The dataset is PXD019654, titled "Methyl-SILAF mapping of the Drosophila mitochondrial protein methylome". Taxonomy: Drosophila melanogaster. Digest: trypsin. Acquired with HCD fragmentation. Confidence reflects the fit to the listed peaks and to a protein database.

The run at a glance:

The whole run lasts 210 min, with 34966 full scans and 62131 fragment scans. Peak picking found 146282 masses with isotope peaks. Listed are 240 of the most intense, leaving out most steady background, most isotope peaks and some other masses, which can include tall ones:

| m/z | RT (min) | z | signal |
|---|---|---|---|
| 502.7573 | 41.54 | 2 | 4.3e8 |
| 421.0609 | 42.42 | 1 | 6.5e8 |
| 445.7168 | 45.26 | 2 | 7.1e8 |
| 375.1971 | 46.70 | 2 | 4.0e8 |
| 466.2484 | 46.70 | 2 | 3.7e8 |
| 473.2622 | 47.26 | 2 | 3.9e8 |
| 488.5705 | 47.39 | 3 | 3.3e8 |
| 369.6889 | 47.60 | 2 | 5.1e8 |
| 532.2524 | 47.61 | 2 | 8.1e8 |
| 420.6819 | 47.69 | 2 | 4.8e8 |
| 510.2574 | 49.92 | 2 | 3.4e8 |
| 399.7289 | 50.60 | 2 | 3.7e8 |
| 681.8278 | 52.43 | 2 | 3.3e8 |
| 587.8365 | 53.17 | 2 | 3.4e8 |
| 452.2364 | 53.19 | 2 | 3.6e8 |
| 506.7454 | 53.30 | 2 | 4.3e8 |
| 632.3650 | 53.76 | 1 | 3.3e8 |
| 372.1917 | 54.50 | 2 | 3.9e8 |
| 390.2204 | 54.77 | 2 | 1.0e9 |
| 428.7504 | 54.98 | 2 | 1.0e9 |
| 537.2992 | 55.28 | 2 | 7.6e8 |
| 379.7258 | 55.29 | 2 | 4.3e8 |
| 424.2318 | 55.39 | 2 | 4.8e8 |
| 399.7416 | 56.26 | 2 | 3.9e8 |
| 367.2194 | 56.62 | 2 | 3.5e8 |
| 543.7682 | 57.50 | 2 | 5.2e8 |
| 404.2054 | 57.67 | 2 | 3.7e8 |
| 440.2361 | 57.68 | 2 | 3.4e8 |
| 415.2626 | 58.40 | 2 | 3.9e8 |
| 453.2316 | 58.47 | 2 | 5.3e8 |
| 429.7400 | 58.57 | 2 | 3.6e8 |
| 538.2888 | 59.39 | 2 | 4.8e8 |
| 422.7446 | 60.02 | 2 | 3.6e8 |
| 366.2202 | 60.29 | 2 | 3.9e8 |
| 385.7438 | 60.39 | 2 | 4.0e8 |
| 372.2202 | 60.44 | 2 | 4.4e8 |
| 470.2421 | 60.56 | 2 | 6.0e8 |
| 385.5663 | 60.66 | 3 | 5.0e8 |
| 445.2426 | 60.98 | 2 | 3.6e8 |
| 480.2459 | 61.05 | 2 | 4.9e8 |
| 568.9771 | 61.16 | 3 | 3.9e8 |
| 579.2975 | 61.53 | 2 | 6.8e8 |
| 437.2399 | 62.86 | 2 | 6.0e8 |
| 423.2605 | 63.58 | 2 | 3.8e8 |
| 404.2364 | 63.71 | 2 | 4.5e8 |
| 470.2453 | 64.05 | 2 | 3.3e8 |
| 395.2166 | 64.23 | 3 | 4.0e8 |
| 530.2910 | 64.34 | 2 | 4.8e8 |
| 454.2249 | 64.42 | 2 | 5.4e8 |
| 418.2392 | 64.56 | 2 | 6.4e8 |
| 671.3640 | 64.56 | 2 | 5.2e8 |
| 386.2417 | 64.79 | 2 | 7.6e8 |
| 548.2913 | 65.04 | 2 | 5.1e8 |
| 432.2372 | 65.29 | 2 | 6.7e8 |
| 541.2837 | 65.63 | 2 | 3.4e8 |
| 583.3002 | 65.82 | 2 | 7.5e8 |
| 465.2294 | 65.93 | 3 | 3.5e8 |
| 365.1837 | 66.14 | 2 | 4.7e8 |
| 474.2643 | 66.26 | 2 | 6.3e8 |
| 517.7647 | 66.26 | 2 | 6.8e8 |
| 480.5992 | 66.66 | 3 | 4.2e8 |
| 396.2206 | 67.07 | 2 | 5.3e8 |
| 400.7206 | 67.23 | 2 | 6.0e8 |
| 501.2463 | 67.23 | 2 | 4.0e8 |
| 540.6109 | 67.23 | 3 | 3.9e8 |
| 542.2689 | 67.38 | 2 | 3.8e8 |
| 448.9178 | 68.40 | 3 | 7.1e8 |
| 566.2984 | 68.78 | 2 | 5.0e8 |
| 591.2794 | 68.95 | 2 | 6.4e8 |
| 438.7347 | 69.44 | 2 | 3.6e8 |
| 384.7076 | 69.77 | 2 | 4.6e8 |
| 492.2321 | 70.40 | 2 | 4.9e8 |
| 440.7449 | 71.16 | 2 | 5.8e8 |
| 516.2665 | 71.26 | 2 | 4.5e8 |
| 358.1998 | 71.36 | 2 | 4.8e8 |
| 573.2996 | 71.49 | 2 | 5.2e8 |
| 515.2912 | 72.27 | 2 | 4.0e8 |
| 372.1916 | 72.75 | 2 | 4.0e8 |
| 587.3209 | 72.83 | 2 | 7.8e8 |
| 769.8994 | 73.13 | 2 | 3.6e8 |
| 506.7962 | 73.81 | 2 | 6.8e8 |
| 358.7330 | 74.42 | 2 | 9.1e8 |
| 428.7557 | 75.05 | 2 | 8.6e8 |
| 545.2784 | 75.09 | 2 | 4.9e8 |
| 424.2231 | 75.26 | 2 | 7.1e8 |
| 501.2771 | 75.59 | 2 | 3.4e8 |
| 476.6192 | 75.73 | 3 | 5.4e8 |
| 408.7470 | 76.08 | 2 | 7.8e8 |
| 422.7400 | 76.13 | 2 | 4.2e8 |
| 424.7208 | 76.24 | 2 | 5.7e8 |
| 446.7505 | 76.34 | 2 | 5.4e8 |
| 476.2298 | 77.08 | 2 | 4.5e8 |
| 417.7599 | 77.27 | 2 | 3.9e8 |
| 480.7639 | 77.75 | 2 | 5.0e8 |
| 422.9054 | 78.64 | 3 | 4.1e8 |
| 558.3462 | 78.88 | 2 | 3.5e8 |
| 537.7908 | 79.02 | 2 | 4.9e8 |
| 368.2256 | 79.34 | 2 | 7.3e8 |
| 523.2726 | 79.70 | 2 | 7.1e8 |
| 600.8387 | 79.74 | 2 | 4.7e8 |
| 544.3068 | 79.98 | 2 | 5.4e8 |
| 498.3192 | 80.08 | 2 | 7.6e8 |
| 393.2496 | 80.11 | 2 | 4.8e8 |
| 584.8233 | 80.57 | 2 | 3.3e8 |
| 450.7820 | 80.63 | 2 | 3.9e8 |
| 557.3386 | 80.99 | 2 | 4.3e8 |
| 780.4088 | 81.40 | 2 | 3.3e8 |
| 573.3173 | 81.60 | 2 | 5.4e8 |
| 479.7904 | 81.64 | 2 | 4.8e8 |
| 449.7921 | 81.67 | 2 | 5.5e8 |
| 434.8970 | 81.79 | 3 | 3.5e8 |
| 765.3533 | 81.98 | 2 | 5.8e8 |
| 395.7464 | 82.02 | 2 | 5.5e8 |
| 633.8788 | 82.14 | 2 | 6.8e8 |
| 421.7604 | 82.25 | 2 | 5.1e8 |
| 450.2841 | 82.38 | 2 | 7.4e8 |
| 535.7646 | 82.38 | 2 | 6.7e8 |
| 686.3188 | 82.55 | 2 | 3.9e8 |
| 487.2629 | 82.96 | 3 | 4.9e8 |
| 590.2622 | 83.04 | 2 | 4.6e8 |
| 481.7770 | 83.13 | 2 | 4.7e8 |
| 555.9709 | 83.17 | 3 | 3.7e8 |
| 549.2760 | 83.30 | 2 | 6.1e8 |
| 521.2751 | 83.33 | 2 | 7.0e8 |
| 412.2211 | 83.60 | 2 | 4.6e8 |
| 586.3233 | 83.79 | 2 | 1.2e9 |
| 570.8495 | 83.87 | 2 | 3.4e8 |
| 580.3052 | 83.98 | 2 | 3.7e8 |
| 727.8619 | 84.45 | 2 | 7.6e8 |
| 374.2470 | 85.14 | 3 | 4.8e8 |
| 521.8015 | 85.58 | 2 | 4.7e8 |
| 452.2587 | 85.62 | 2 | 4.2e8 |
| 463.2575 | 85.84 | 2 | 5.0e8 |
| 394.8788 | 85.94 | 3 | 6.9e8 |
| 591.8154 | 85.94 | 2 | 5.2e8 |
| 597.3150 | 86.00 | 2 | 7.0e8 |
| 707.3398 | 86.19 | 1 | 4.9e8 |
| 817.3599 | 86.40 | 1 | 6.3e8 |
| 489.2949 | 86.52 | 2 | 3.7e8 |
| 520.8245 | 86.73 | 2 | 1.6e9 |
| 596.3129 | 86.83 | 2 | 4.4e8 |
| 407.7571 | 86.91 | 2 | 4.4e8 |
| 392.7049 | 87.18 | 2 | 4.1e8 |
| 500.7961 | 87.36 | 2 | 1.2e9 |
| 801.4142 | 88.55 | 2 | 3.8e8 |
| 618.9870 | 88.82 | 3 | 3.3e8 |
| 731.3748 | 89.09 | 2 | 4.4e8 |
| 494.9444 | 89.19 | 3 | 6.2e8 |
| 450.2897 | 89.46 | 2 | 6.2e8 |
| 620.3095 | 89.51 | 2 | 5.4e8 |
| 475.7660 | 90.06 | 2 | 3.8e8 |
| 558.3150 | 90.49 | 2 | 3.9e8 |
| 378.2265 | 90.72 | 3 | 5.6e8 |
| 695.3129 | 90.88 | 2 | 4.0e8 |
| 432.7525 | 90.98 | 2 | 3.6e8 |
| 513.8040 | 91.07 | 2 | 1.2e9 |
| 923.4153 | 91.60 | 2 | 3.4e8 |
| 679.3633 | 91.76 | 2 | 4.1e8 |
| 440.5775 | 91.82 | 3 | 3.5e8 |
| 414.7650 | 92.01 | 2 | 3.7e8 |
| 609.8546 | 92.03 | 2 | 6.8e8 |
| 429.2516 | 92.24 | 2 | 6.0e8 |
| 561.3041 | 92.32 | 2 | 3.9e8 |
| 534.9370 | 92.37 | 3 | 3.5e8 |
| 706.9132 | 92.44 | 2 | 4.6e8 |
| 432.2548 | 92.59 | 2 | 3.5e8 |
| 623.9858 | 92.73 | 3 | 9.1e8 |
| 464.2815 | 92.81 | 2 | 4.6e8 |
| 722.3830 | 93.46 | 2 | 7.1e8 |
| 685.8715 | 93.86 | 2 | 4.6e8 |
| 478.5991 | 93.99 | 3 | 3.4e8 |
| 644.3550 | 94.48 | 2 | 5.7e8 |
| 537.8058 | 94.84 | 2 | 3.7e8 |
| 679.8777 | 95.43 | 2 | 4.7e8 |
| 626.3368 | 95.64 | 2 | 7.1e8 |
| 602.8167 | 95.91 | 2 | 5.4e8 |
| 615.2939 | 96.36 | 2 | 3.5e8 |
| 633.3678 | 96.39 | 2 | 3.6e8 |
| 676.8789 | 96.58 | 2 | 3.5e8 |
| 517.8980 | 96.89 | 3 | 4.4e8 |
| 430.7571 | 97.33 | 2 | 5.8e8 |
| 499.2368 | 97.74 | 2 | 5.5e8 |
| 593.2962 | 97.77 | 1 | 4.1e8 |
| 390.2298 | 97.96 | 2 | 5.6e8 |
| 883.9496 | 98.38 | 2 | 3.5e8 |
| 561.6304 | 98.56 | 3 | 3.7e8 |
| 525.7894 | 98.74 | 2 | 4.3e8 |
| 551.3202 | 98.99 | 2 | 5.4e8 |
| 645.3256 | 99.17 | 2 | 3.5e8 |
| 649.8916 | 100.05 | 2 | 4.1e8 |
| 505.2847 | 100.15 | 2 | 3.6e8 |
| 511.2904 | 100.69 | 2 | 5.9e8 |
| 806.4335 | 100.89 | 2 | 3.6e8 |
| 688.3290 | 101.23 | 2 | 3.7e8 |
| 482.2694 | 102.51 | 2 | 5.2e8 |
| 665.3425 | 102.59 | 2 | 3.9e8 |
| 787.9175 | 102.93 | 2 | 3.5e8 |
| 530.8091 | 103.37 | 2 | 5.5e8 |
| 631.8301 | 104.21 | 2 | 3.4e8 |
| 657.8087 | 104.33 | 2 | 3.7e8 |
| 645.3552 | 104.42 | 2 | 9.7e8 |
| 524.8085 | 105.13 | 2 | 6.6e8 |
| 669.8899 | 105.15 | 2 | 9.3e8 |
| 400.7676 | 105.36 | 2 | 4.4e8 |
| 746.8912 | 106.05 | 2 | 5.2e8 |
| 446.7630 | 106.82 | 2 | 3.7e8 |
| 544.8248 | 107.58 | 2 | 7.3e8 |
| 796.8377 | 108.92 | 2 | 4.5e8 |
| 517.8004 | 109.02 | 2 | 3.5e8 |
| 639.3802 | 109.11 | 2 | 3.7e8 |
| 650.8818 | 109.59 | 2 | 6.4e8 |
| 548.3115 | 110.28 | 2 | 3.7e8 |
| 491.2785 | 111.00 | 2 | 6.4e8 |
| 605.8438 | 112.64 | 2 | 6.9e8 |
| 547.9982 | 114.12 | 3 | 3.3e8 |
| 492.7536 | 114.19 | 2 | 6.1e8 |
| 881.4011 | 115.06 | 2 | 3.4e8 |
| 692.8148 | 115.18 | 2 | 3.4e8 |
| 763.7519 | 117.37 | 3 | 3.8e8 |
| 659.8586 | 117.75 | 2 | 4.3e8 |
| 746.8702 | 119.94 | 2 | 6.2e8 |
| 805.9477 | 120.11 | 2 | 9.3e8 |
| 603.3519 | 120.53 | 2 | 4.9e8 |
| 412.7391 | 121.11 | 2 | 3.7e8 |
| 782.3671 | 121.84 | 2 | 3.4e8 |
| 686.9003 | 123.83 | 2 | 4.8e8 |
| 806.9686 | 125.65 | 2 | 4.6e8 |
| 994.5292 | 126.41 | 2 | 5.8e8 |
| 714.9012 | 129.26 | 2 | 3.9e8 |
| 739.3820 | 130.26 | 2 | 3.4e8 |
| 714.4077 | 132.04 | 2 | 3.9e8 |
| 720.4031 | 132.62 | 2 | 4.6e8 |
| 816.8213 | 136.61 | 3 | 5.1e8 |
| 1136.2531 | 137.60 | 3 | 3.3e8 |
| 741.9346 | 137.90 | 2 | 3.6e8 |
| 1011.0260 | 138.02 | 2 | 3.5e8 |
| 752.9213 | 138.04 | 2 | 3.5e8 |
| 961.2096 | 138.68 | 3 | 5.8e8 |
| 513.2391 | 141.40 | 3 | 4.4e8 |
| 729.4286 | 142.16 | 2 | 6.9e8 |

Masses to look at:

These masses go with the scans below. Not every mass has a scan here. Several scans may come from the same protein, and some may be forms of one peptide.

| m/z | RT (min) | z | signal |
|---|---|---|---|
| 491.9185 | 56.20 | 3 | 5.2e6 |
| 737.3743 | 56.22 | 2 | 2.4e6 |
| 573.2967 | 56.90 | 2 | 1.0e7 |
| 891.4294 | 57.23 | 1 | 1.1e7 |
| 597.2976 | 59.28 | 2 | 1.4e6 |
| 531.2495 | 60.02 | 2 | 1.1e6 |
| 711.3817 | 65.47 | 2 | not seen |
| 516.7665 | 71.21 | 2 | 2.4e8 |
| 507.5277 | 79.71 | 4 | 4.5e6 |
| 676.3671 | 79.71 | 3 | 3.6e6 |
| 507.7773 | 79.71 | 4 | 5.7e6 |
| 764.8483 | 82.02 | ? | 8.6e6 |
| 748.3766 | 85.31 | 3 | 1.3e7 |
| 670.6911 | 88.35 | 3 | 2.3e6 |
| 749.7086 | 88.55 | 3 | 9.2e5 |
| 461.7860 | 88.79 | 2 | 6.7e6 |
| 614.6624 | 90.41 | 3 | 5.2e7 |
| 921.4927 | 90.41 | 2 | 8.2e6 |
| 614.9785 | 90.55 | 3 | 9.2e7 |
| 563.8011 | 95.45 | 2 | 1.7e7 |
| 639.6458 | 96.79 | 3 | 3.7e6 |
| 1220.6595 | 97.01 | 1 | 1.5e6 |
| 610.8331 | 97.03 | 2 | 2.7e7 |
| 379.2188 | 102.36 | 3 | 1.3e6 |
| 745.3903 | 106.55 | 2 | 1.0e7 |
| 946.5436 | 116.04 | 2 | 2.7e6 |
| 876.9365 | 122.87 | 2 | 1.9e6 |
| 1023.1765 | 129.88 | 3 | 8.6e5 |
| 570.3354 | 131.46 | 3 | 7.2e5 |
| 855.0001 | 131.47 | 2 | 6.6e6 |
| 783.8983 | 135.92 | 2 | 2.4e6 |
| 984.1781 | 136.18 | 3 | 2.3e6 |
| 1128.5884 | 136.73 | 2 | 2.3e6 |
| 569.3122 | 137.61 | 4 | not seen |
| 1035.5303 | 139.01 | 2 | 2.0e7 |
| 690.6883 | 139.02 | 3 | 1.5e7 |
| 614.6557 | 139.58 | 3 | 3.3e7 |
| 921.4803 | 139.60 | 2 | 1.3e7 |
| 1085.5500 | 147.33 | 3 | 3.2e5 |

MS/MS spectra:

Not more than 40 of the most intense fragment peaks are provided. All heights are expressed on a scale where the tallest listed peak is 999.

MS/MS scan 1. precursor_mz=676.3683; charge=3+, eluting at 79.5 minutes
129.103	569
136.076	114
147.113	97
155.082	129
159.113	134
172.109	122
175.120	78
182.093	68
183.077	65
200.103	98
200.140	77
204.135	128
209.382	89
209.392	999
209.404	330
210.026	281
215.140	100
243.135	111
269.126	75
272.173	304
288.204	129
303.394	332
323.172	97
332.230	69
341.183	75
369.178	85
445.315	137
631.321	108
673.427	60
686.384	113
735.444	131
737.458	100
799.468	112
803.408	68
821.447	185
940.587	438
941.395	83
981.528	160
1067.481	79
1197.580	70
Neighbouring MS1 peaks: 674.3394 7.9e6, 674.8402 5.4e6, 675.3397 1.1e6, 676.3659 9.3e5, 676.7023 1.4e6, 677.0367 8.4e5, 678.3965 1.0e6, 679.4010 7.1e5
Candidate: QASVGDNDTAKPGLLDLKGK
Certainty: 0.90
Peak identities:
mz,ion
129.103,y1-H2O
147.113,y1
172.109,a2
182.093,b2-H2O
183.077,b2-NH3
200.103,b2
204.135,y2
269.126,b3-H2O
332.230,y3
369.178,b4-NH3
445.315,y4
673.427,y6
821.447,y16(2+)
940.587,y9
941.395,b10-H2O

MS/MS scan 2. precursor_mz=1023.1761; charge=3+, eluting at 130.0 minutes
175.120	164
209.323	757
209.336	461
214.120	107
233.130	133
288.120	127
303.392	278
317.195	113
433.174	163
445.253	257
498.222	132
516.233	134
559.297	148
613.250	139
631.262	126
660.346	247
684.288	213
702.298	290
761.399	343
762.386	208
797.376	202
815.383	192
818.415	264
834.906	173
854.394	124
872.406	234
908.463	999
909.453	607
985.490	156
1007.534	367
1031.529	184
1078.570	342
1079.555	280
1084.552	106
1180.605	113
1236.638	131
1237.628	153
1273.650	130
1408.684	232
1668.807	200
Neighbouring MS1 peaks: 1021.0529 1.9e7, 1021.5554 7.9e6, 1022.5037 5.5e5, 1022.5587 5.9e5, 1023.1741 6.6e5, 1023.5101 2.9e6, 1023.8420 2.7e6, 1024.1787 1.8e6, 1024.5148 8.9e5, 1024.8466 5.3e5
Candidate: FYVIDQASASSDPVQSVELNVSNLQNSR
Certainty: 0.60
Other possibilities: another sequence or form, probability 0.40
Peak identities:
mz,ion
175.120,y1
818.415,y7
1031.529,y9
1273.650,y11

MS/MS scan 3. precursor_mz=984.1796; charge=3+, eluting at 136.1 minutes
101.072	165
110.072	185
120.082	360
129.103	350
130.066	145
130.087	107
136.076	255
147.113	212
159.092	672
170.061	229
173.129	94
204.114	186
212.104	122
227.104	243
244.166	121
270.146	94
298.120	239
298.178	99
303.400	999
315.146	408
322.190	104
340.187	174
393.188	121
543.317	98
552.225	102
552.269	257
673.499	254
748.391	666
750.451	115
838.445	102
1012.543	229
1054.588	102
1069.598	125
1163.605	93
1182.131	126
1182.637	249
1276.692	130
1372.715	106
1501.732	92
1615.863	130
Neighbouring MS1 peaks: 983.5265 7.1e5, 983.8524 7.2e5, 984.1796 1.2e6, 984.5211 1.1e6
Candidate: WQGSQPELPSIILNSHTDVVPVFEEK picked at isotope +1
Certainty: 0.60
Other possibilities: another sequence or form, probability 0.40
Peak identities:
mz,ion
101.072,immonium Q
110.072,immonium H
120.082,immonium F
129.103,y1-H2O
130.087,y1-NH3
147.113,y1
159.092,immonium W
227.104,internal PE
298.120,b2-NH3
298.178,internal LPS
315.146,b2
340.187,internal PEL
552.269,y4
748.391,y6
1012.543,y18(2+)
1182.131,y21(2+)
1182.637,y21(2+) 13C

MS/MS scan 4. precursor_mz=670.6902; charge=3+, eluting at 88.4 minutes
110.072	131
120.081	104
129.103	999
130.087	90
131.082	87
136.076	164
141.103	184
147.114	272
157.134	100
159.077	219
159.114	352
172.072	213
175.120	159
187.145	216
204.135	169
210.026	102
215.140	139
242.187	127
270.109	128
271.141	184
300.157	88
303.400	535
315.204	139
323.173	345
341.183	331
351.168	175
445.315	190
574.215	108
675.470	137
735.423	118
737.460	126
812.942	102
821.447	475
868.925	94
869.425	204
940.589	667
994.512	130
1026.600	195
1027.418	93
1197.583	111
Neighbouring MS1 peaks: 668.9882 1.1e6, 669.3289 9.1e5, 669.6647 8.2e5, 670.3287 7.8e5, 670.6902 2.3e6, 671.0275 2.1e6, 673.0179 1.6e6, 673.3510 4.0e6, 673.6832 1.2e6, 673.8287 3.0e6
Relative to scan 1, the neutral mass is about 17.03 Da lighter. The peaks in common include that scan's y1, y2, y4, y9 and y16(2+).
Candidate: [Gln->pyro-Glu]-QASVGDNDTAKPGLLDLKGK
Certainty: 0.90
Peak identities:
mz,ion
129.103,y1-H2O
130.087,y1-NH3
147.114,y1
204.135,y2
270.109,b3
315.204,y3-NH3
351.168,b4-H2O
445.315,y4
735.423,y14(2+)
821.447,y16(2+)
940.589,y9

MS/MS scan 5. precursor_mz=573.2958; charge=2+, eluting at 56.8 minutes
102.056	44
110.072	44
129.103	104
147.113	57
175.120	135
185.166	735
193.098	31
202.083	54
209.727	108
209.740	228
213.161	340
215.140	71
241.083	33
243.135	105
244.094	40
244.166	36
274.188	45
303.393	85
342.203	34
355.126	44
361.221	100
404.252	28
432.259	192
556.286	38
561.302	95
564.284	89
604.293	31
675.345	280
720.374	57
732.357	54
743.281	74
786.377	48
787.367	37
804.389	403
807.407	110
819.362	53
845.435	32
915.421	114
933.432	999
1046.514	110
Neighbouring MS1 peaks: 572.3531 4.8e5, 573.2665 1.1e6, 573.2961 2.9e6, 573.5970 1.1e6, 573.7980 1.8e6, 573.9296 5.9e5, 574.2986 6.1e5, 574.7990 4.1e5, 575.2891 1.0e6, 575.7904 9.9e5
Candidate: VLEENEASVR
Certainty: 0.99
Peak identities:
mz,ion
102.056,immonium E
175.120,y1
185.166,a2
213.161,b2
215.140,internal LE-CO
243.135,internal LE
244.094,internal EN
274.188,y2
342.203,b3
361.221,y3
432.259,y4
561.302,y5
675.345,y6
786.377,y7-H2O
787.367,y7-NH3
804.389,y7
915.421,y8-H2O
933.432,y8
1046.514,y9
Likely co-fragmented peptide: SNMGHSEPASGVC[Carbamidomethyl]SVAK (3+, m/z 573.26): y1 147.113, b2 202.083, y4 404.252, y5 564.284, y7 720.374, b7 743.281, y8 807.407

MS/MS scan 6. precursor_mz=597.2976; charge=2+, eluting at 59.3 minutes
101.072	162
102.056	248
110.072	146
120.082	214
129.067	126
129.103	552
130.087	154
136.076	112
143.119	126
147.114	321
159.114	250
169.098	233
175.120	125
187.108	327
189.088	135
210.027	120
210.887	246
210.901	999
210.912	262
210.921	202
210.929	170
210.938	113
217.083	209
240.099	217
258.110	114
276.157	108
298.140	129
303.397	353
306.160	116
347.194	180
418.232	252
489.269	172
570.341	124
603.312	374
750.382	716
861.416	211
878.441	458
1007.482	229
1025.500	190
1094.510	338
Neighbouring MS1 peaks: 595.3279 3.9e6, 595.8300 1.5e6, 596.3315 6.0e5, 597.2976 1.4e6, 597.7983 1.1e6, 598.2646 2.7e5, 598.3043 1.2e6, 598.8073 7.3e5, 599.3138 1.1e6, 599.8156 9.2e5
Candidate: VSEQFNAAAEK
Certainty: 0.99
Peak identities:
mz,ion
101.072,immonium Q
102.056,immonium E
120.082,immonium F
129.103,y1-H2O
130.087,y1-NH3
147.114,y1
159.114,a2
169.098,b2-H2O
187.108,b2
189.088,internal SE-CO
217.083,internal SE
240.099,internal EQ-H2O
258.110,internal EQ
276.157,y2
298.140,b3-H2O
347.194,y3
418.232,y4
489.269,y5
603.312,y6
750.382,y7
861.416,y8-NH3
878.441,y8
1007.482,y9
1094.510,y10

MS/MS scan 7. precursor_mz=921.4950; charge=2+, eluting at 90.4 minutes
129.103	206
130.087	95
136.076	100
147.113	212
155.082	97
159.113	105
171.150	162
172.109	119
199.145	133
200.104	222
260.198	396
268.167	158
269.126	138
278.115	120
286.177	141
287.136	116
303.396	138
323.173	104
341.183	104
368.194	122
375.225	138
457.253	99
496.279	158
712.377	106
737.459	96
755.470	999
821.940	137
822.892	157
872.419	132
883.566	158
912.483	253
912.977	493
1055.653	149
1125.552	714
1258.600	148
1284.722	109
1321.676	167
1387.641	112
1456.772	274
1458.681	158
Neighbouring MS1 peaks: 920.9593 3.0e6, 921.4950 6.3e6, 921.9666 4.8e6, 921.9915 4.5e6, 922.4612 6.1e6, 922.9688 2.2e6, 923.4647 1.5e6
Relative to scan 1, the neutral mass is about 185.11 Da lighter. The peaks in common include scan 1's b2 and y1. Shifted by that mass: scan 1's y9 to 755.470 (y7 here).
Candidate: QASVGDNDTAKPGLLDLK
Certainty: 0.90
Peak identities:
mz,ion
129.103,y1-H2O
130.087,y1-NH3
147.113,y1
155.082,internal PG
172.109,a2
200.104,b2
260.198,y2
268.167,internal PGL
269.126,b3-H2O
287.136,b3
368.194,b4-H2O
375.225,y3
496.279,internal PGLLD
737.459,y7-H2O
755.470,y7
821.940,y16(2+)
883.566,y8
912.483,precursor-H2O(2+)
912.977,precursor-NH3(2+)
1055.653,y10
1284.722,y12
1456.772,y14

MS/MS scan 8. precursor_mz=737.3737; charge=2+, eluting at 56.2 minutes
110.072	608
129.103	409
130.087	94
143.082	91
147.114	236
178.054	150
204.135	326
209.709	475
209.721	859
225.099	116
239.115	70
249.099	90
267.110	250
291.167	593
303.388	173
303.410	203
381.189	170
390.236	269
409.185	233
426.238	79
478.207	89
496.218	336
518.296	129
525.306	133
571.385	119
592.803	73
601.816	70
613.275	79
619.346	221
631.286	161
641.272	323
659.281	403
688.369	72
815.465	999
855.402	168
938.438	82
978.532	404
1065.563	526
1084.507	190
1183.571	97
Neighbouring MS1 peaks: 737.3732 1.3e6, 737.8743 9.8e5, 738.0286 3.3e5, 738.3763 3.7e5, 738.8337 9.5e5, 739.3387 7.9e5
Candidate: AAEHSYPVTQVSGK
Certainty: 0.99
Peak identities:
mz,ion
110.072,immonium H
129.103,y1-H2O
130.087,y1-NH3
143.082,b2
147.114,y1
204.135,y2
225.099,internal HS
239.115,internal EH-CO
249.099,internal EH-H2O
267.110,internal EH
291.167,y3
381.189,a4
390.236,y4
409.185,b4
426.238,internal PVTQ
478.207,b5-H2O
496.218,b5
518.296,y5
525.306,internal PVTQV
592.803,y11-H2O(2+)
601.816,y11(2+)
619.346,y6
631.286,a6
641.272,b6-H2O
659.281,b6
815.465,y8
855.402,b8
938.438,b9-H2O
978.532,y9
1065.563,y10
1084.507,b10
1183.571,b11

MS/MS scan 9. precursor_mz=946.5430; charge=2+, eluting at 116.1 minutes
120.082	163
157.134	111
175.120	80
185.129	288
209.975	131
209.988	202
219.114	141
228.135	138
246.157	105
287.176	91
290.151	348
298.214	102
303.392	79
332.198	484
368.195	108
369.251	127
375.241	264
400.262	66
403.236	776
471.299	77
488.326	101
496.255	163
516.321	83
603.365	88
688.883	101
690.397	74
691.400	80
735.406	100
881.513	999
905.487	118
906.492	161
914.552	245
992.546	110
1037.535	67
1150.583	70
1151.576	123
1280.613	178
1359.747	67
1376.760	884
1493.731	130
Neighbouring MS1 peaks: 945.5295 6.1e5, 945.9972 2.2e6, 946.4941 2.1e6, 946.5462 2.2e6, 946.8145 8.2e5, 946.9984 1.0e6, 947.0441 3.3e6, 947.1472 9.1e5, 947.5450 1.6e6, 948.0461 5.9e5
Candidate: IAFAIPAAQQPPLQEAVK
Certainty: 0.90
Peak identities:
mz,ion
120.082,immonium F
157.134,a2
185.129,b2
219.114,internal AF
290.151,internal AFA
332.198,b3
368.195,internal PAAQ
375.241,a4
403.236,b4
488.326,a5
496.255,internal PAAQQ
516.321,b5
688.883,y13(2+)
881.513,y8
992.546,y9-NH3
1376.760,y13
Likely co-fragmented peptide: IALTGGVENMSQSPFIAR (2+, m/z 946.00): y1 175.120, y2 246.157, b3 298.214, y5 603.365, y6 690.397, y8 905.487

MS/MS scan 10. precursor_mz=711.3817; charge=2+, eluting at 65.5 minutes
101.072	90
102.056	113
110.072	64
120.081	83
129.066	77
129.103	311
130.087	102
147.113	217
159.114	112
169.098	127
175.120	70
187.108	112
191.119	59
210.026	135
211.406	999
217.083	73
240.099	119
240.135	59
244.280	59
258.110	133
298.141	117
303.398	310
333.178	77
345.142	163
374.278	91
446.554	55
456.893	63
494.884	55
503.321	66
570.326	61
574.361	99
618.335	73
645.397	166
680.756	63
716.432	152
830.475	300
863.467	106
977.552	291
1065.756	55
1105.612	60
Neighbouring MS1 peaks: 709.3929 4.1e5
Candidate: VSEQFNAAAEKVK picked at isotope +1
Certainty: 0.99
Peak identities:
mz,ion
101.072,immonium Q
102.056,immonium E
120.081,immonium F
129.103,y1-H2O
130.087,y1-NH3
147.113,y1
159.114,a2
169.098,b2-H2O
187.108,b2
298.141,b3-H2O
345.142,internal SEQ
374.278,y3
503.321,y4
574.361,y5
645.397,y6
716.432,y7
830.475,y8
977.552,y9
1105.612,y10

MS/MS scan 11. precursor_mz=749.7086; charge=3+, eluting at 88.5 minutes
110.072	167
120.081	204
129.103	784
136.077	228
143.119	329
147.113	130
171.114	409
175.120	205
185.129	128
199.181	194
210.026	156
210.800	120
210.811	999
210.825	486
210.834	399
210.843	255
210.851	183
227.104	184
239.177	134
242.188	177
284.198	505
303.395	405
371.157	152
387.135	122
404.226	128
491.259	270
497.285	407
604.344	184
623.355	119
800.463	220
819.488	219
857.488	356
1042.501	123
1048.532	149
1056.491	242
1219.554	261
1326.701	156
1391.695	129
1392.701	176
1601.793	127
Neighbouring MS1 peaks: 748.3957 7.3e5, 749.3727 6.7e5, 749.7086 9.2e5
Candidate: none found

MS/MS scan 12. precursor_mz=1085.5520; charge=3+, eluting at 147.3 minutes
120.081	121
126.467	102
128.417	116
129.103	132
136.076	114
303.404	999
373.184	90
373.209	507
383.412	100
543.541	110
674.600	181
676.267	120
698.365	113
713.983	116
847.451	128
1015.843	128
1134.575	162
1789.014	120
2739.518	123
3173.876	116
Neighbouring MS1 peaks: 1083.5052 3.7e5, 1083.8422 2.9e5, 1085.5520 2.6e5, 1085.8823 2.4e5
Candidate: unknown

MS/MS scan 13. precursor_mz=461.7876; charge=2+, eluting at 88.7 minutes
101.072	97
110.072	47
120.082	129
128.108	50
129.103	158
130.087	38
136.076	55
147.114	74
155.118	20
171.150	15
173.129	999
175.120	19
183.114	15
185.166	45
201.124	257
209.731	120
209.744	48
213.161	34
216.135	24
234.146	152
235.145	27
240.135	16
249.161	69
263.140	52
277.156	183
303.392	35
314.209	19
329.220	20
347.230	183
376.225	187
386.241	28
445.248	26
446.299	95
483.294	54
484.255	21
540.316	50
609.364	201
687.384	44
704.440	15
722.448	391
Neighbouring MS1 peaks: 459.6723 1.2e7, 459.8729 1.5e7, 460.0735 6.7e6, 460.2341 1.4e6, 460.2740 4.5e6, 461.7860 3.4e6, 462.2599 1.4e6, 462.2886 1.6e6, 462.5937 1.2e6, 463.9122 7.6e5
Candidate: TVIYVLSK
Certainty: 0.99
Peak identities:
mz,ion
129.103,y1-H2O
130.087,y1-NH3
136.076,immonium Y
147.114,y1
173.129,a2
183.114,b2-H2O
185.166,internal VI-CO
201.124,b2
213.161,internal VI
216.135,y2-H2O
234.146,y2
235.145,internal YV-CO
249.161,internal IY-CO
263.140,internal YV
277.156,internal IY
314.209,b3
329.220,y3-H2O
347.230,y3
376.225,internal VIY
446.299,y4
609.364,y5
704.440,y6-H2O
722.448,y6

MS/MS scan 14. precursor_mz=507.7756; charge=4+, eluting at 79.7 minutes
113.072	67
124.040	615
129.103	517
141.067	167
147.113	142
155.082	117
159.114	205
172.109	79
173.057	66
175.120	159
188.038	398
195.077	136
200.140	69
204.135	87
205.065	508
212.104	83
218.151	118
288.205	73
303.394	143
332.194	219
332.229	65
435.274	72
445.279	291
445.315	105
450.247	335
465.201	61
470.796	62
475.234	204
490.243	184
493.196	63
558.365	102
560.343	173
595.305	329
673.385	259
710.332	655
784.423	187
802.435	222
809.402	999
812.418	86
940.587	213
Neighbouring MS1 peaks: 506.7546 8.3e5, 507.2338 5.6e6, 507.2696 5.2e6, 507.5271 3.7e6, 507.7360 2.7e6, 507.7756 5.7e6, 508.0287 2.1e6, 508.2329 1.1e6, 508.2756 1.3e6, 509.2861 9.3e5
Candidate: QASVGDNDTAKPGLLDLKGK picked at isotope +1
Certainty: 0.50
Other possibilities: QASVGDN[Deamidated]DTAKPGLLDLKGK, probability 0.30; Q[Deamidated]ASVGDNDTAKPGLLDLKGK, probability 0.10
Peak identities (first sequence):
mz,ion
129.103,y1-H2O
147.113,y1
172.109,a2
204.135,y2
332.229,y3
445.315,y4
470.796,y9(2+)
560.343,y5
784.423,y15-NH3(2+)
940.587,y9

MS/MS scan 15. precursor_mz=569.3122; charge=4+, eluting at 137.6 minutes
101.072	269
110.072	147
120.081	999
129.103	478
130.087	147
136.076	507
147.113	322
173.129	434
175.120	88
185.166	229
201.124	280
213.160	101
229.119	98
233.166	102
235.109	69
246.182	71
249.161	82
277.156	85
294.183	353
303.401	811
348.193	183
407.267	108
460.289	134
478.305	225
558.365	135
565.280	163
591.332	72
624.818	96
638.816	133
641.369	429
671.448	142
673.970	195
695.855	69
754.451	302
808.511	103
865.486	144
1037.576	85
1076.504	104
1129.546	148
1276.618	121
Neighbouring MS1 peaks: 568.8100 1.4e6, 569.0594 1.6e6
Candidate: SLTKRPSDDEFLQLYALFK picked at isotope +3
Certainty: 0.99
Peak identities:
mz,ion
101.072,immonium Q
120.081,immonium F
129.103,y1-H2O
130.087,y1-NH3
136.076,immonium Y
147.113,y1
173.129,a2
201.124,b2
235.109,internal YA
277.156,y2-NH3
294.183,y2
348.193,internal LYA
407.267,y3
478.305,y4
565.280,b10(2+)
638.816,b11(2+)
641.369,y5
754.451,y6
865.486,y7-NH3
1129.546,b10
1276.618,b11

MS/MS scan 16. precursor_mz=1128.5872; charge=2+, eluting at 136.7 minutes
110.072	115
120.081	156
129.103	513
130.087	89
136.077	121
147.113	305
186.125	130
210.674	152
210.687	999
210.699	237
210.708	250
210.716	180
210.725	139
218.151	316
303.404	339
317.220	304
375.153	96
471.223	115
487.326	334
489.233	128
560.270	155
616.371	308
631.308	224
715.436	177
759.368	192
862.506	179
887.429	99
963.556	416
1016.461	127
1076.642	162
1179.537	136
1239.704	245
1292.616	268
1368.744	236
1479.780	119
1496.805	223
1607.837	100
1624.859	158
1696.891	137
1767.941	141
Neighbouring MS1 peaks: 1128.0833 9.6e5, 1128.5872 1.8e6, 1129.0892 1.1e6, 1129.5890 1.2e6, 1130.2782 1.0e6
Candidate: GKSSEAAQQEYITFVEGLVAK picked at isotope +1
Certainty: 0.99
Peak identities:
mz,ion
120.081,immonium F
129.103,y1-H2O
130.087,y1-NH3
136.077,immonium Y
147.113,y1
186.125,b2
218.151,y2
317.220,y3
375.153,internal SSEA
471.223,b5-H2O
487.326,y5
489.233,b5
560.270,b6
616.371,y6
631.308,b7
715.436,y7
759.368,b8
862.506,y8
887.429,b9
963.556,y9
1016.461,b10
1076.642,y10
1179.537,b11
1239.704,y11
1292.616,b12
1368.744,y12
1479.780,y13-NH3
1496.805,y13
1607.837,y14-NH3
1624.859,y14

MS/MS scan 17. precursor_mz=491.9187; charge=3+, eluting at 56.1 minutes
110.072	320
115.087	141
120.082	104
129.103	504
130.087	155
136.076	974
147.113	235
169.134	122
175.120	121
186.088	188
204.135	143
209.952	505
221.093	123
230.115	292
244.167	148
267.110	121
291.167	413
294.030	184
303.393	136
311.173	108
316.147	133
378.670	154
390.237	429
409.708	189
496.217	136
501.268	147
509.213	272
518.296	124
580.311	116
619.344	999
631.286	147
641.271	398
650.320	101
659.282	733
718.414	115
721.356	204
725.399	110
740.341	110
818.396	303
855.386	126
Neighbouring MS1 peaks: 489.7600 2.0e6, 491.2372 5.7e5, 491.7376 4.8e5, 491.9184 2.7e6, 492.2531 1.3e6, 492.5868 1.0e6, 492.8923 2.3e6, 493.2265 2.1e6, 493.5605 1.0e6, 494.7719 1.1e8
The same neutral mass as scan 8, in a different charge state and at about the same time. Shared peaks include that scan's b5, b6, y1, y2, y3, y4, y5 and y6.
Candidate: AAEHSYPVTQVSGK
Certainty: 0.99
Peak identities:
mz,ion
110.072,immonium H
115.087,a2
129.103,y1-H2O
130.087,y1-NH3
136.076,immonium Y
147.113,y1
204.135,y2
230.115,internal TQ
267.110,internal EH
291.167,y3
378.670,b7(2+)
390.237,y4
496.217,b5
501.268,y5-NH3
518.296,y5
619.344,y6
631.286,a6
641.271,b6-H2O
659.282,b6
718.414,y7

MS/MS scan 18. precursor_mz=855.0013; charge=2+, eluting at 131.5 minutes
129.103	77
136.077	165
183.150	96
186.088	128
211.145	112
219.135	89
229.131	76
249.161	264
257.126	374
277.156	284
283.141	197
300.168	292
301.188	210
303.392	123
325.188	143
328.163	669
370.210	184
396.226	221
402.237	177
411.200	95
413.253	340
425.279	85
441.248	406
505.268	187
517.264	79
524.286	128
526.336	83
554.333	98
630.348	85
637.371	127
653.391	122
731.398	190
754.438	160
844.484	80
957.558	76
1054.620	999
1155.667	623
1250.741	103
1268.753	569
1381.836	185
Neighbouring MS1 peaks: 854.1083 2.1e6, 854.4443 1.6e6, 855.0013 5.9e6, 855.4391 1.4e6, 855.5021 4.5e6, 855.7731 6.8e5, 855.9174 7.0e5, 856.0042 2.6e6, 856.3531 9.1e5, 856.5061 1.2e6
Candidate: AAGGAILTPLITLDTPGK
Certainty: 0.99
Peak identities:
mz,ion
129.103,y1-H2O
183.150,internal PL-CO
186.088,internal AGG
211.145,internal PL
229.131,a4
257.126,b4
300.168,a5
301.188,y3
328.163,b5
402.237,y4
413.253,a6
425.279,internal ILTP
441.248,b6
517.264,y5
526.336,a7
554.333,b7
630.348,y6
637.371,b8-H2O
653.391,internal PLITLD
731.398,y7
844.484,y8
957.558,y9
1054.620,y10
1155.667,y11
1250.741,y12-H2O
1268.753,y12
1381.836,y13

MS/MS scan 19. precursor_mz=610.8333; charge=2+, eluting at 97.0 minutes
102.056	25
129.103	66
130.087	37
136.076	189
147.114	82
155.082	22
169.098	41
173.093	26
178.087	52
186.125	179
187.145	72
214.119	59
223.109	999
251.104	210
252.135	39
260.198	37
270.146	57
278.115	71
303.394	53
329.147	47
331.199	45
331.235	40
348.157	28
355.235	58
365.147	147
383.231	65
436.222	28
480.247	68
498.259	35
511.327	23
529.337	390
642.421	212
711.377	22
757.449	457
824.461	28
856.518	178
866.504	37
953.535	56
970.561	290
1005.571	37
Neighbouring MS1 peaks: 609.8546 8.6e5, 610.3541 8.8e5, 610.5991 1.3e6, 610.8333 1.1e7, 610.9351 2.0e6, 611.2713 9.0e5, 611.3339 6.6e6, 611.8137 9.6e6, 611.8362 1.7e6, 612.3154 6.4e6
Candidate: NSYVPIESLAK
Certainty: 0.90
Peak identities:
mz,ion
102.056,immonium E
129.103,y1-H2O
130.087,y1-NH3
136.076,immonium Y
147.114,y1
331.235,y3
365.147,b3
757.449,y7
856.518,y8

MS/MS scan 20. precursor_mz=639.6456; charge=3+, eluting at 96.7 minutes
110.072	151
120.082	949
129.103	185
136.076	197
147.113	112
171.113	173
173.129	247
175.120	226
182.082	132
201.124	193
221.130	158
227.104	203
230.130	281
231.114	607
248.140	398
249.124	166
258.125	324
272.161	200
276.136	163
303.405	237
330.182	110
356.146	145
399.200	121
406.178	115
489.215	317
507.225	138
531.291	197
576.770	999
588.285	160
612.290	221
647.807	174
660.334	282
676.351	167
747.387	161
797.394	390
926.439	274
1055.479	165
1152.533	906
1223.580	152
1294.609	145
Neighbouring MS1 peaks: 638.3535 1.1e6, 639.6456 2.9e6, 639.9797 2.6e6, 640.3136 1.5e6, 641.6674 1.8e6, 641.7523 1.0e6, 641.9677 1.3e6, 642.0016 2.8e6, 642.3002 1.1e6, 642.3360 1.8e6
Candidate: QFFTVAAPEEHENLER
Certainty: 0.99
Peak identities:
mz,ion
110.072,immonium H
120.082,immonium F
171.113,internal VA
173.129,internal TV-CO
175.120,y1
201.124,internal TV
221.130,internal FT-CO
227.104,internal PE
231.114,internal FT-H2O
248.140,a2
249.124,internal FT
258.125,b2-H2O
272.161,internal TVA
276.136,b2
356.146,internal PEE
399.200,y6(2+)
406.178,b3-NH3
507.225,b4-NH3
531.291,y4
576.770,y9(2+)
612.290,y10(2+)
647.807,y11(2+)
660.334,y5
676.351,b6-H2O
747.387,b7-H2O
797.394,y6
926.439,y7
1055.479,y8
1152.533,y9
1223.580,y10
1294.609,y11

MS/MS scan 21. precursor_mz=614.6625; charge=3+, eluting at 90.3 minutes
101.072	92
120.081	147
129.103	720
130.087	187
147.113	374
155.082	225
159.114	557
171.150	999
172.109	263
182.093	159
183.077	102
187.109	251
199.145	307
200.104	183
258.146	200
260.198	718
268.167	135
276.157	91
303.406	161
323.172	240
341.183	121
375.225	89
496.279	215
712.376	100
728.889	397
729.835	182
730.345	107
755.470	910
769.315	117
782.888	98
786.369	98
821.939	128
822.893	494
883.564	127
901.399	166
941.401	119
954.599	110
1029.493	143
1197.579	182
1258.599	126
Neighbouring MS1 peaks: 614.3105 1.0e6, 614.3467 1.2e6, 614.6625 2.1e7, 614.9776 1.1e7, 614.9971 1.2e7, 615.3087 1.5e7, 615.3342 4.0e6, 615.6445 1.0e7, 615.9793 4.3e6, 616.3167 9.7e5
The same neutral mass as scan 7, at another charge and at about the same time. Recurring here: scan 7's b2, y1, y2, y3, y7, y8 and y16(2+).
Candidate: QASVGDNDTAKPGLLDLK
Certainty: 0.90
Peak identities:
mz,ion
101.072,a1
129.103,y1-H2O
130.087,y1-NH3
147.113,y1
155.082,internal PG
159.114,internal SV-CO
172.109,a2
182.093,b2-H2O
183.077,b2-NH3
187.109,internal SV
200.104,b2
258.146,internal ASV
260.198,y2
268.167,internal PGL
375.225,y3
496.279,internal PGLLD
728.889,y14(2+)
755.470,y7
769.315,b8-H2O
782.888,b16-H2O(2+)
821.939,y16(2+)
883.564,y8
941.401,b10-H2O
954.599,y9

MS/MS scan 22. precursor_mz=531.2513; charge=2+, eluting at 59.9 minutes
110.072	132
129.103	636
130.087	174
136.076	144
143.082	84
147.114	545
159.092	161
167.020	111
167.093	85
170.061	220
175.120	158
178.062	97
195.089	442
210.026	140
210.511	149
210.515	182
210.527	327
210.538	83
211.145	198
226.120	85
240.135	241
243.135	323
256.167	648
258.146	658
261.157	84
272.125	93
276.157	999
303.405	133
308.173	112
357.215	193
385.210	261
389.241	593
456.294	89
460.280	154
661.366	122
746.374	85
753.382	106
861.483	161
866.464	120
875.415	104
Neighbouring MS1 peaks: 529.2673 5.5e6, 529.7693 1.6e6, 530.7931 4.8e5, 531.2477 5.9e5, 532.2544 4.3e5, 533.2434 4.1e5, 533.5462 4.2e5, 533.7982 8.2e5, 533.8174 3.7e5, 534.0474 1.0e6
Candidate: WENNEEIK
Certainty: 0.95
Peak identities:
mz,ion
129.103,y1-H2O
130.087,y1-NH3
147.114,y1
159.092,immonium W
389.241,y3
746.374,y6
875.415,y7

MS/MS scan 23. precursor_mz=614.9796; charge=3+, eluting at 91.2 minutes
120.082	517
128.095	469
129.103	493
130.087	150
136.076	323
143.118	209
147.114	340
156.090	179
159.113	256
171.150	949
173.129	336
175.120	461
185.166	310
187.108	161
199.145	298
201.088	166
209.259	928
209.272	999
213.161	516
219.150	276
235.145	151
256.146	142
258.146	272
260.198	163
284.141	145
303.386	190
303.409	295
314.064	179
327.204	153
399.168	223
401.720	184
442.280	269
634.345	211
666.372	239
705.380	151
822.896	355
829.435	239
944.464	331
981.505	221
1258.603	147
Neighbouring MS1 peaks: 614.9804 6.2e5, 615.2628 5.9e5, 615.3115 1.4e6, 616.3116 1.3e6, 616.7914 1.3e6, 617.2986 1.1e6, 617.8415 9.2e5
Candidate: VVSVAETQKDESFFEK
Certainty: 0.60
Other possibilities: another sequence or form, probability 0.40
Peak identities:
mz,ion
120.082,immonium F
129.103,y1-H2O
130.087,y1-NH3
147.114,y1
171.150,a2
199.145,b2
258.146,y2-H2O
822.896,y14(2+)
1258.603,y10

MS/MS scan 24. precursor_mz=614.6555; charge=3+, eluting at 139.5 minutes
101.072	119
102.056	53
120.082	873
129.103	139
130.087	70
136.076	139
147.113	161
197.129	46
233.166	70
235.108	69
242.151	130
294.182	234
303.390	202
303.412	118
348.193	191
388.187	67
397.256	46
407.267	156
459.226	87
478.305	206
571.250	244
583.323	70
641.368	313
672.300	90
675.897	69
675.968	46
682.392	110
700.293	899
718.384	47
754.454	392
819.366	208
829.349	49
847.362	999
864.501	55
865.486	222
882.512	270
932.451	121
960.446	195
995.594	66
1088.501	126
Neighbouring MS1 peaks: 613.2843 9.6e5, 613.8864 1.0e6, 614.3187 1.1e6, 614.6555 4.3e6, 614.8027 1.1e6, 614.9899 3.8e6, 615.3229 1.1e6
Candidate: RPSDDEFLQLYALFK
Certainty: 0.99
Peak identities:
mz,ion
101.072,immonium Q
102.056,immonium E
120.082,immonium F
129.103,y1-H2O
130.087,y1-NH3
136.076,immonium Y
147.113,y1
235.108,internal YA
242.151,internal LQ
294.182,y2
348.193,internal LYA
407.267,y3
478.305,y4
571.250,b5
641.368,y5
672.300,a6
700.293,b6
754.454,y6
819.366,a7
829.349,b7-H2O
847.362,b7
865.486,y7-NH3
882.512,y7
932.451,a8
960.446,b8
995.594,y8
1088.501,b9

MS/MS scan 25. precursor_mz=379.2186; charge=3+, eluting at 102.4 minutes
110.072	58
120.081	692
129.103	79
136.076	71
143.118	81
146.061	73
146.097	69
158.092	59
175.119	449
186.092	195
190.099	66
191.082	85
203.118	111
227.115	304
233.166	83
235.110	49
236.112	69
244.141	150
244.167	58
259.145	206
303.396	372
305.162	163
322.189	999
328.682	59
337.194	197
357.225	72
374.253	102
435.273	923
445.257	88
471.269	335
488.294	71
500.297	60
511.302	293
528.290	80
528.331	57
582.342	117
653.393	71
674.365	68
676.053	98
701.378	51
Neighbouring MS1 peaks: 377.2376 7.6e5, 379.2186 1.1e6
Candidate: unknown

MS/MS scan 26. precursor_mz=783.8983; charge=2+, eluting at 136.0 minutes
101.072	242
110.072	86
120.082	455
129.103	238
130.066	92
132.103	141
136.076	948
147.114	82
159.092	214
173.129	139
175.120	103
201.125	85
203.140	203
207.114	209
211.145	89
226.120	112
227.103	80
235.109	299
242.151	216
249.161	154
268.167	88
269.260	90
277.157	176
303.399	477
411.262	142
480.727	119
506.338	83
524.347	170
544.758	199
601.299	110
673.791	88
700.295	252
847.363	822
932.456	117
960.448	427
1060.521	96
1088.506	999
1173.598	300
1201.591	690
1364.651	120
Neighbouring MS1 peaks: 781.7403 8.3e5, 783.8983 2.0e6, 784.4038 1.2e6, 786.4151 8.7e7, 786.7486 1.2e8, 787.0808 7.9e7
Relative to scan 24, this peptide measures about 275.16 Da lighter. Shared peaks include that scan's b6, b7, b8 and b9. Moved by the same mass: scan 24's y3 to 132.103 (y1 here), y4 to 203.140 (y2 here).
Candidate: RPSDDEFLQLYAL
Certainty: 0.99
Peak identities:
mz,ion
101.072,immonium Q
120.082,immonium F
132.103,y1
136.076,immonium Y
203.140,y2
207.114,internal YA-CO
235.109,internal YA
242.151,internal LQ
249.161,internal LY-CO
277.157,internal LY
480.727,b8(2+)
544.758,b9(2+)
601.299,b10(2+)
700.295,b6
847.363,b7
932.456,a8
960.448,b8
1088.506,b9
1173.598,a10
1201.591,b10
1364.651,b11

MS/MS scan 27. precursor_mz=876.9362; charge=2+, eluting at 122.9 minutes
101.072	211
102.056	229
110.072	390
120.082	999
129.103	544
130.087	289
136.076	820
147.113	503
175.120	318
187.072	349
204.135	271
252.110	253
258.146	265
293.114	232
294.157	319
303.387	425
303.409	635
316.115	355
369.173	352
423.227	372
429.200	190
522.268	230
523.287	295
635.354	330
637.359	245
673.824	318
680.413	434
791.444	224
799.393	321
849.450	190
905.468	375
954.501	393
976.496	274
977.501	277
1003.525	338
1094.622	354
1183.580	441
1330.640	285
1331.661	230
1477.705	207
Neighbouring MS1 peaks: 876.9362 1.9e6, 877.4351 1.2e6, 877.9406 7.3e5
Candidate: unassigned

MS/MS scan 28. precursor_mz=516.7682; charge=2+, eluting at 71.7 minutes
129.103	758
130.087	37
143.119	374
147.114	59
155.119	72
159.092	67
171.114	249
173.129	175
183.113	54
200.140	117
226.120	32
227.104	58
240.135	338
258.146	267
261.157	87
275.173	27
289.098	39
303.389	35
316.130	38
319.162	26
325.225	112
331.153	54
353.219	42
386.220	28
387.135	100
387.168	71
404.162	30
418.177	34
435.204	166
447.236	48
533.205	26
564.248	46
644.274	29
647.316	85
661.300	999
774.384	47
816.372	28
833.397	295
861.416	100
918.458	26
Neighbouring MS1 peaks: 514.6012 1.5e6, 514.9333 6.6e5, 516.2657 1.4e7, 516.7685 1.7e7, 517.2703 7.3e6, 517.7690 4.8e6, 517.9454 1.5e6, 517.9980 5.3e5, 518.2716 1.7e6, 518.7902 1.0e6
Candidate: AKWEAWNK
Certainty: 0.95
Peak identities:
mz,ion
129.103,y1-H2O
130.087,y1-NH3
147.114,y1
159.092,immonium W
183.113,b2-NH3
200.140,b2
261.157,y2
386.220,b3
387.168,internal WEA
435.204,b7-NH3(2+)
447.236,y3
647.316,y5
816.372,y6-NH3
833.397,y6
Likely co-fragmented peptide: GLSIPEC[Carbamidomethyl]QK (2+, m/z 516.26): b2 171.114, b3 258.146, y2 275.173, y4 564.248, y5 661.300, y6 774.384, y7 861.416

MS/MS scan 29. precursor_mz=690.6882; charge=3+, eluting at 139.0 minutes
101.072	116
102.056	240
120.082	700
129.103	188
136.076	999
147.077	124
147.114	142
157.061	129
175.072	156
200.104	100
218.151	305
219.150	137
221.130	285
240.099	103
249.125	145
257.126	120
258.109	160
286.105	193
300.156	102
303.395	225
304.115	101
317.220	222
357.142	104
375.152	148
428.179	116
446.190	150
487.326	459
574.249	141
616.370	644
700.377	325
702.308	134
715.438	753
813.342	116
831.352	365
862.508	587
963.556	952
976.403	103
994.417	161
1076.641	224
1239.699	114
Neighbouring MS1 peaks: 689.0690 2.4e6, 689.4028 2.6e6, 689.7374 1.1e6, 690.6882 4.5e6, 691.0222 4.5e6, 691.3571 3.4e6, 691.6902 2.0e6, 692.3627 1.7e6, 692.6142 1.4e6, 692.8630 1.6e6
Candidate: SSEAAQQEYITFVEGLVAK
Certainty: 0.99
Peak identities:
mz,ion
101.072,immonium Q
102.056,immonium E
120.082,immonium F
129.103,y1-H2O
136.076,immonium Y
147.077,a2
147.114,y1
157.061,b2-H2O
175.072,b2
200.104,internal AQ
218.151,y2
221.130,internal TF-CO
240.099,internal QE-H2O
249.125,internal TF
257.126,internal QQ
258.109,internal QE
286.105,b3-H2O
300.156,internal EGL
304.115,b3
317.220,y3
357.142,b4-H2O
375.152,b4
428.179,b5-H2O
446.190,b5
487.326,y5
574.249,b6
616.370,y6
702.308,b7
715.438,y7
813.342,b8-H2O
831.352,b8
862.508,y8
963.556,y9
976.403,b9-H2O
994.417,b9
1076.641,y10
1239.699,y11

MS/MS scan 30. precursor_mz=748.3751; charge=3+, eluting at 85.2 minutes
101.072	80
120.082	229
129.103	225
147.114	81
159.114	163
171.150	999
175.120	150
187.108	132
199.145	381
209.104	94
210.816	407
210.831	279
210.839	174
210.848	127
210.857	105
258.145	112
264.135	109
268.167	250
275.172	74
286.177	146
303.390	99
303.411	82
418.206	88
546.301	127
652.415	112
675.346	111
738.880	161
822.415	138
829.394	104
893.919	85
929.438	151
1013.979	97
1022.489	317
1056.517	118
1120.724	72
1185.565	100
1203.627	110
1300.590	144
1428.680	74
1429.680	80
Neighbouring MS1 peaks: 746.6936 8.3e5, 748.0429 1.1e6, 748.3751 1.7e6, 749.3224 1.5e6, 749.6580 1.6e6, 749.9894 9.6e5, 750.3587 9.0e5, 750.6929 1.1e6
Candidate: VVSVAETQKDESFFEKNER picked at isotope +1
Certainty: 0.99
Peak identities:
mz,ion
101.072,immonium Q
120.082,immonium F
159.114,internal VS-CO
171.150,a2
175.120,y1
187.108,internal VS
199.145,b2
258.145,internal EK
268.167,b3-H2O
286.177,b3
418.206,y3
546.301,y4
675.346,y5
822.415,y6
829.394,y13(2+)
893.919,y14(2+)
929.438,y15(2+)
1013.979,y17-NH3(2+)
1022.489,y17(2+)
1056.517,y8
1185.565,y9
1300.590,y10
1428.680,y11
1429.680,y11 13C

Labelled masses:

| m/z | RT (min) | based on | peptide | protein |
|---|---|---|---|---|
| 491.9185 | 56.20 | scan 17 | AAEHSYPVTQVSGK | LD36566p (Q7K0S8) |
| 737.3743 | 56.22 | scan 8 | AAEHSYPVTQVSGK | LD36566p (Q7K0S8) |
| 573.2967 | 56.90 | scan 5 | VLEENEASVR | LD36566p (Q7K0S8) |
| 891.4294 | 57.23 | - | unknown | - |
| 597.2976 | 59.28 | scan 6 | VSEQFNAAAEK | Acbp2 |
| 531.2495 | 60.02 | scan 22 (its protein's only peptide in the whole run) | WENNEEIK | N-acyl-aliphatic-L-amino acid amidohydrolase (Q7JUX5) (rests on one peptide) |
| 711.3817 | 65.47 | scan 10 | VSEQFNAAAEKVK picked at isotope +1 | Acbp2 |
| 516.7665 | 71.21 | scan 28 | AKWEAWNK | Acbp2 |
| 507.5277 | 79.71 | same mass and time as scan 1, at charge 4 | QASVGDNDTAKPGLLDLKGK | Acbp2 |
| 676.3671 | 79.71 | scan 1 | QASVGDNDTAKPGLLDLKGK | Acbp2 |
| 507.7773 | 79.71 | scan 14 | QASVGDNDTAKPGLLDLKGK picked at isotope +1 (uncertain) | Acbp2 |
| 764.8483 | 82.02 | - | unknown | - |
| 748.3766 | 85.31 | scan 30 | VVSVAETQKDESFFEKNER picked at isotope +1 | SdhC |
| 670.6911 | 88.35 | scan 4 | [Gln->pyro-Glu]-QASVGDNDTAKPGLLDLKGK | Acbp2 |
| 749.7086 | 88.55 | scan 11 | unknown | - |
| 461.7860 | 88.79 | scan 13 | TVIYVLSK | Twdlalpha |
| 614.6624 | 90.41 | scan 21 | QASVGDNDTAKPGLLDLK | Acbp2 |
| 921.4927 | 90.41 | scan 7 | QASVGDNDTAKPGLLDLK | Acbp2 |
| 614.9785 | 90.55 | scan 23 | VVSVAETQKDESFFEK (uncertain) | SdhC, if the peptide is right |
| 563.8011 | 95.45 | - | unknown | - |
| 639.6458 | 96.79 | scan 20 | QFFTVAAPEEHENLER | Twdlalpha |
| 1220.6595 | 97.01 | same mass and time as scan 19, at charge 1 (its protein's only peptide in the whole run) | NSYVPIESLAK | Snoo (rests on one peptide) |
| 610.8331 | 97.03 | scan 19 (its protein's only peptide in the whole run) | NSYVPIESLAK | Snoo (rests on one peptide) |
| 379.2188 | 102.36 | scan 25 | unknown | - |
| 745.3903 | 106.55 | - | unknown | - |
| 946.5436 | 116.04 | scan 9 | IAFAIPAAQQPPLQEAVK | LD36566p (Q7K0S8) |
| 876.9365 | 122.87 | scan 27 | unknown | - |
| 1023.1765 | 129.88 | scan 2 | FYVIDQASASSDPVQSVELNVSNLQNSR (uncertain) | LD36566p (Q7K0S8), if the peptide is right |
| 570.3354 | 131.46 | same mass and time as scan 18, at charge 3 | AAGGAILTPLITLDTPGK | LD36566p (Q7K0S8) |
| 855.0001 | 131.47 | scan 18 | AAGGAILTPLITLDTPGK | LD36566p (Q7K0S8) |
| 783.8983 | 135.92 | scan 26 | RPSDDEFLQLYAL | Acbp2 |
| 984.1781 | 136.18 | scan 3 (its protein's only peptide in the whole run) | WQGSQPELPSIILNSHTDVVPVFEEK picked at isotope +1 (uncertain) | N-acyl-aliphatic-L-amino acid amidohydrolase (Q7JUX5), if the peptide is right (rests on one peptide) |
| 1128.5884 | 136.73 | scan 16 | GKSSEAAQQEYITFVEGLVAK picked at isotope +1 | Acbp2 |
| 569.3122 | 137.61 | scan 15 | SLTKRPSDDEFLQLYALFK picked at isotope +3 | Acbp2 |
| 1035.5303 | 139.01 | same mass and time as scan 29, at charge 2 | SSEAAQQEYITFVEGLVAK | Acbp2 |
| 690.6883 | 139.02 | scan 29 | SSEAAQQEYITFVEGLVAK | Acbp2 |
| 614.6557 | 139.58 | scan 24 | RPSDDEFLQLYALFK | Acbp2 |
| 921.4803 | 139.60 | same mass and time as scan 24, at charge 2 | RPSDDEFLQLYALFK | Acbp2 |
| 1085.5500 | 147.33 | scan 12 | unknown | - |

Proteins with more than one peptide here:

- Scans 1, 4, 6, 7, 10, 14, 15, 16, 21, 24, 26, 28 and 29: 10 peptides of Acyl-CoA-binding protein homolog (Acbp2, P42281). These scans cover residues 2-61 and 64-84 of its 86 residues.
- Scans 5, 8, 9, 17 and 18: 4 peptides of LD36566p (CG1532, Q7K0S8). These scans cover residues 107-120, 171-180 and 208-243 of its 293 residues. Scan 2 may belong here too.
- Scans 13 and 20: 2 peptides of Tweedlealpha (Twdlalpha, Q8IR08). These scans cover residues 176-191 and 232-239 of its 388 residues.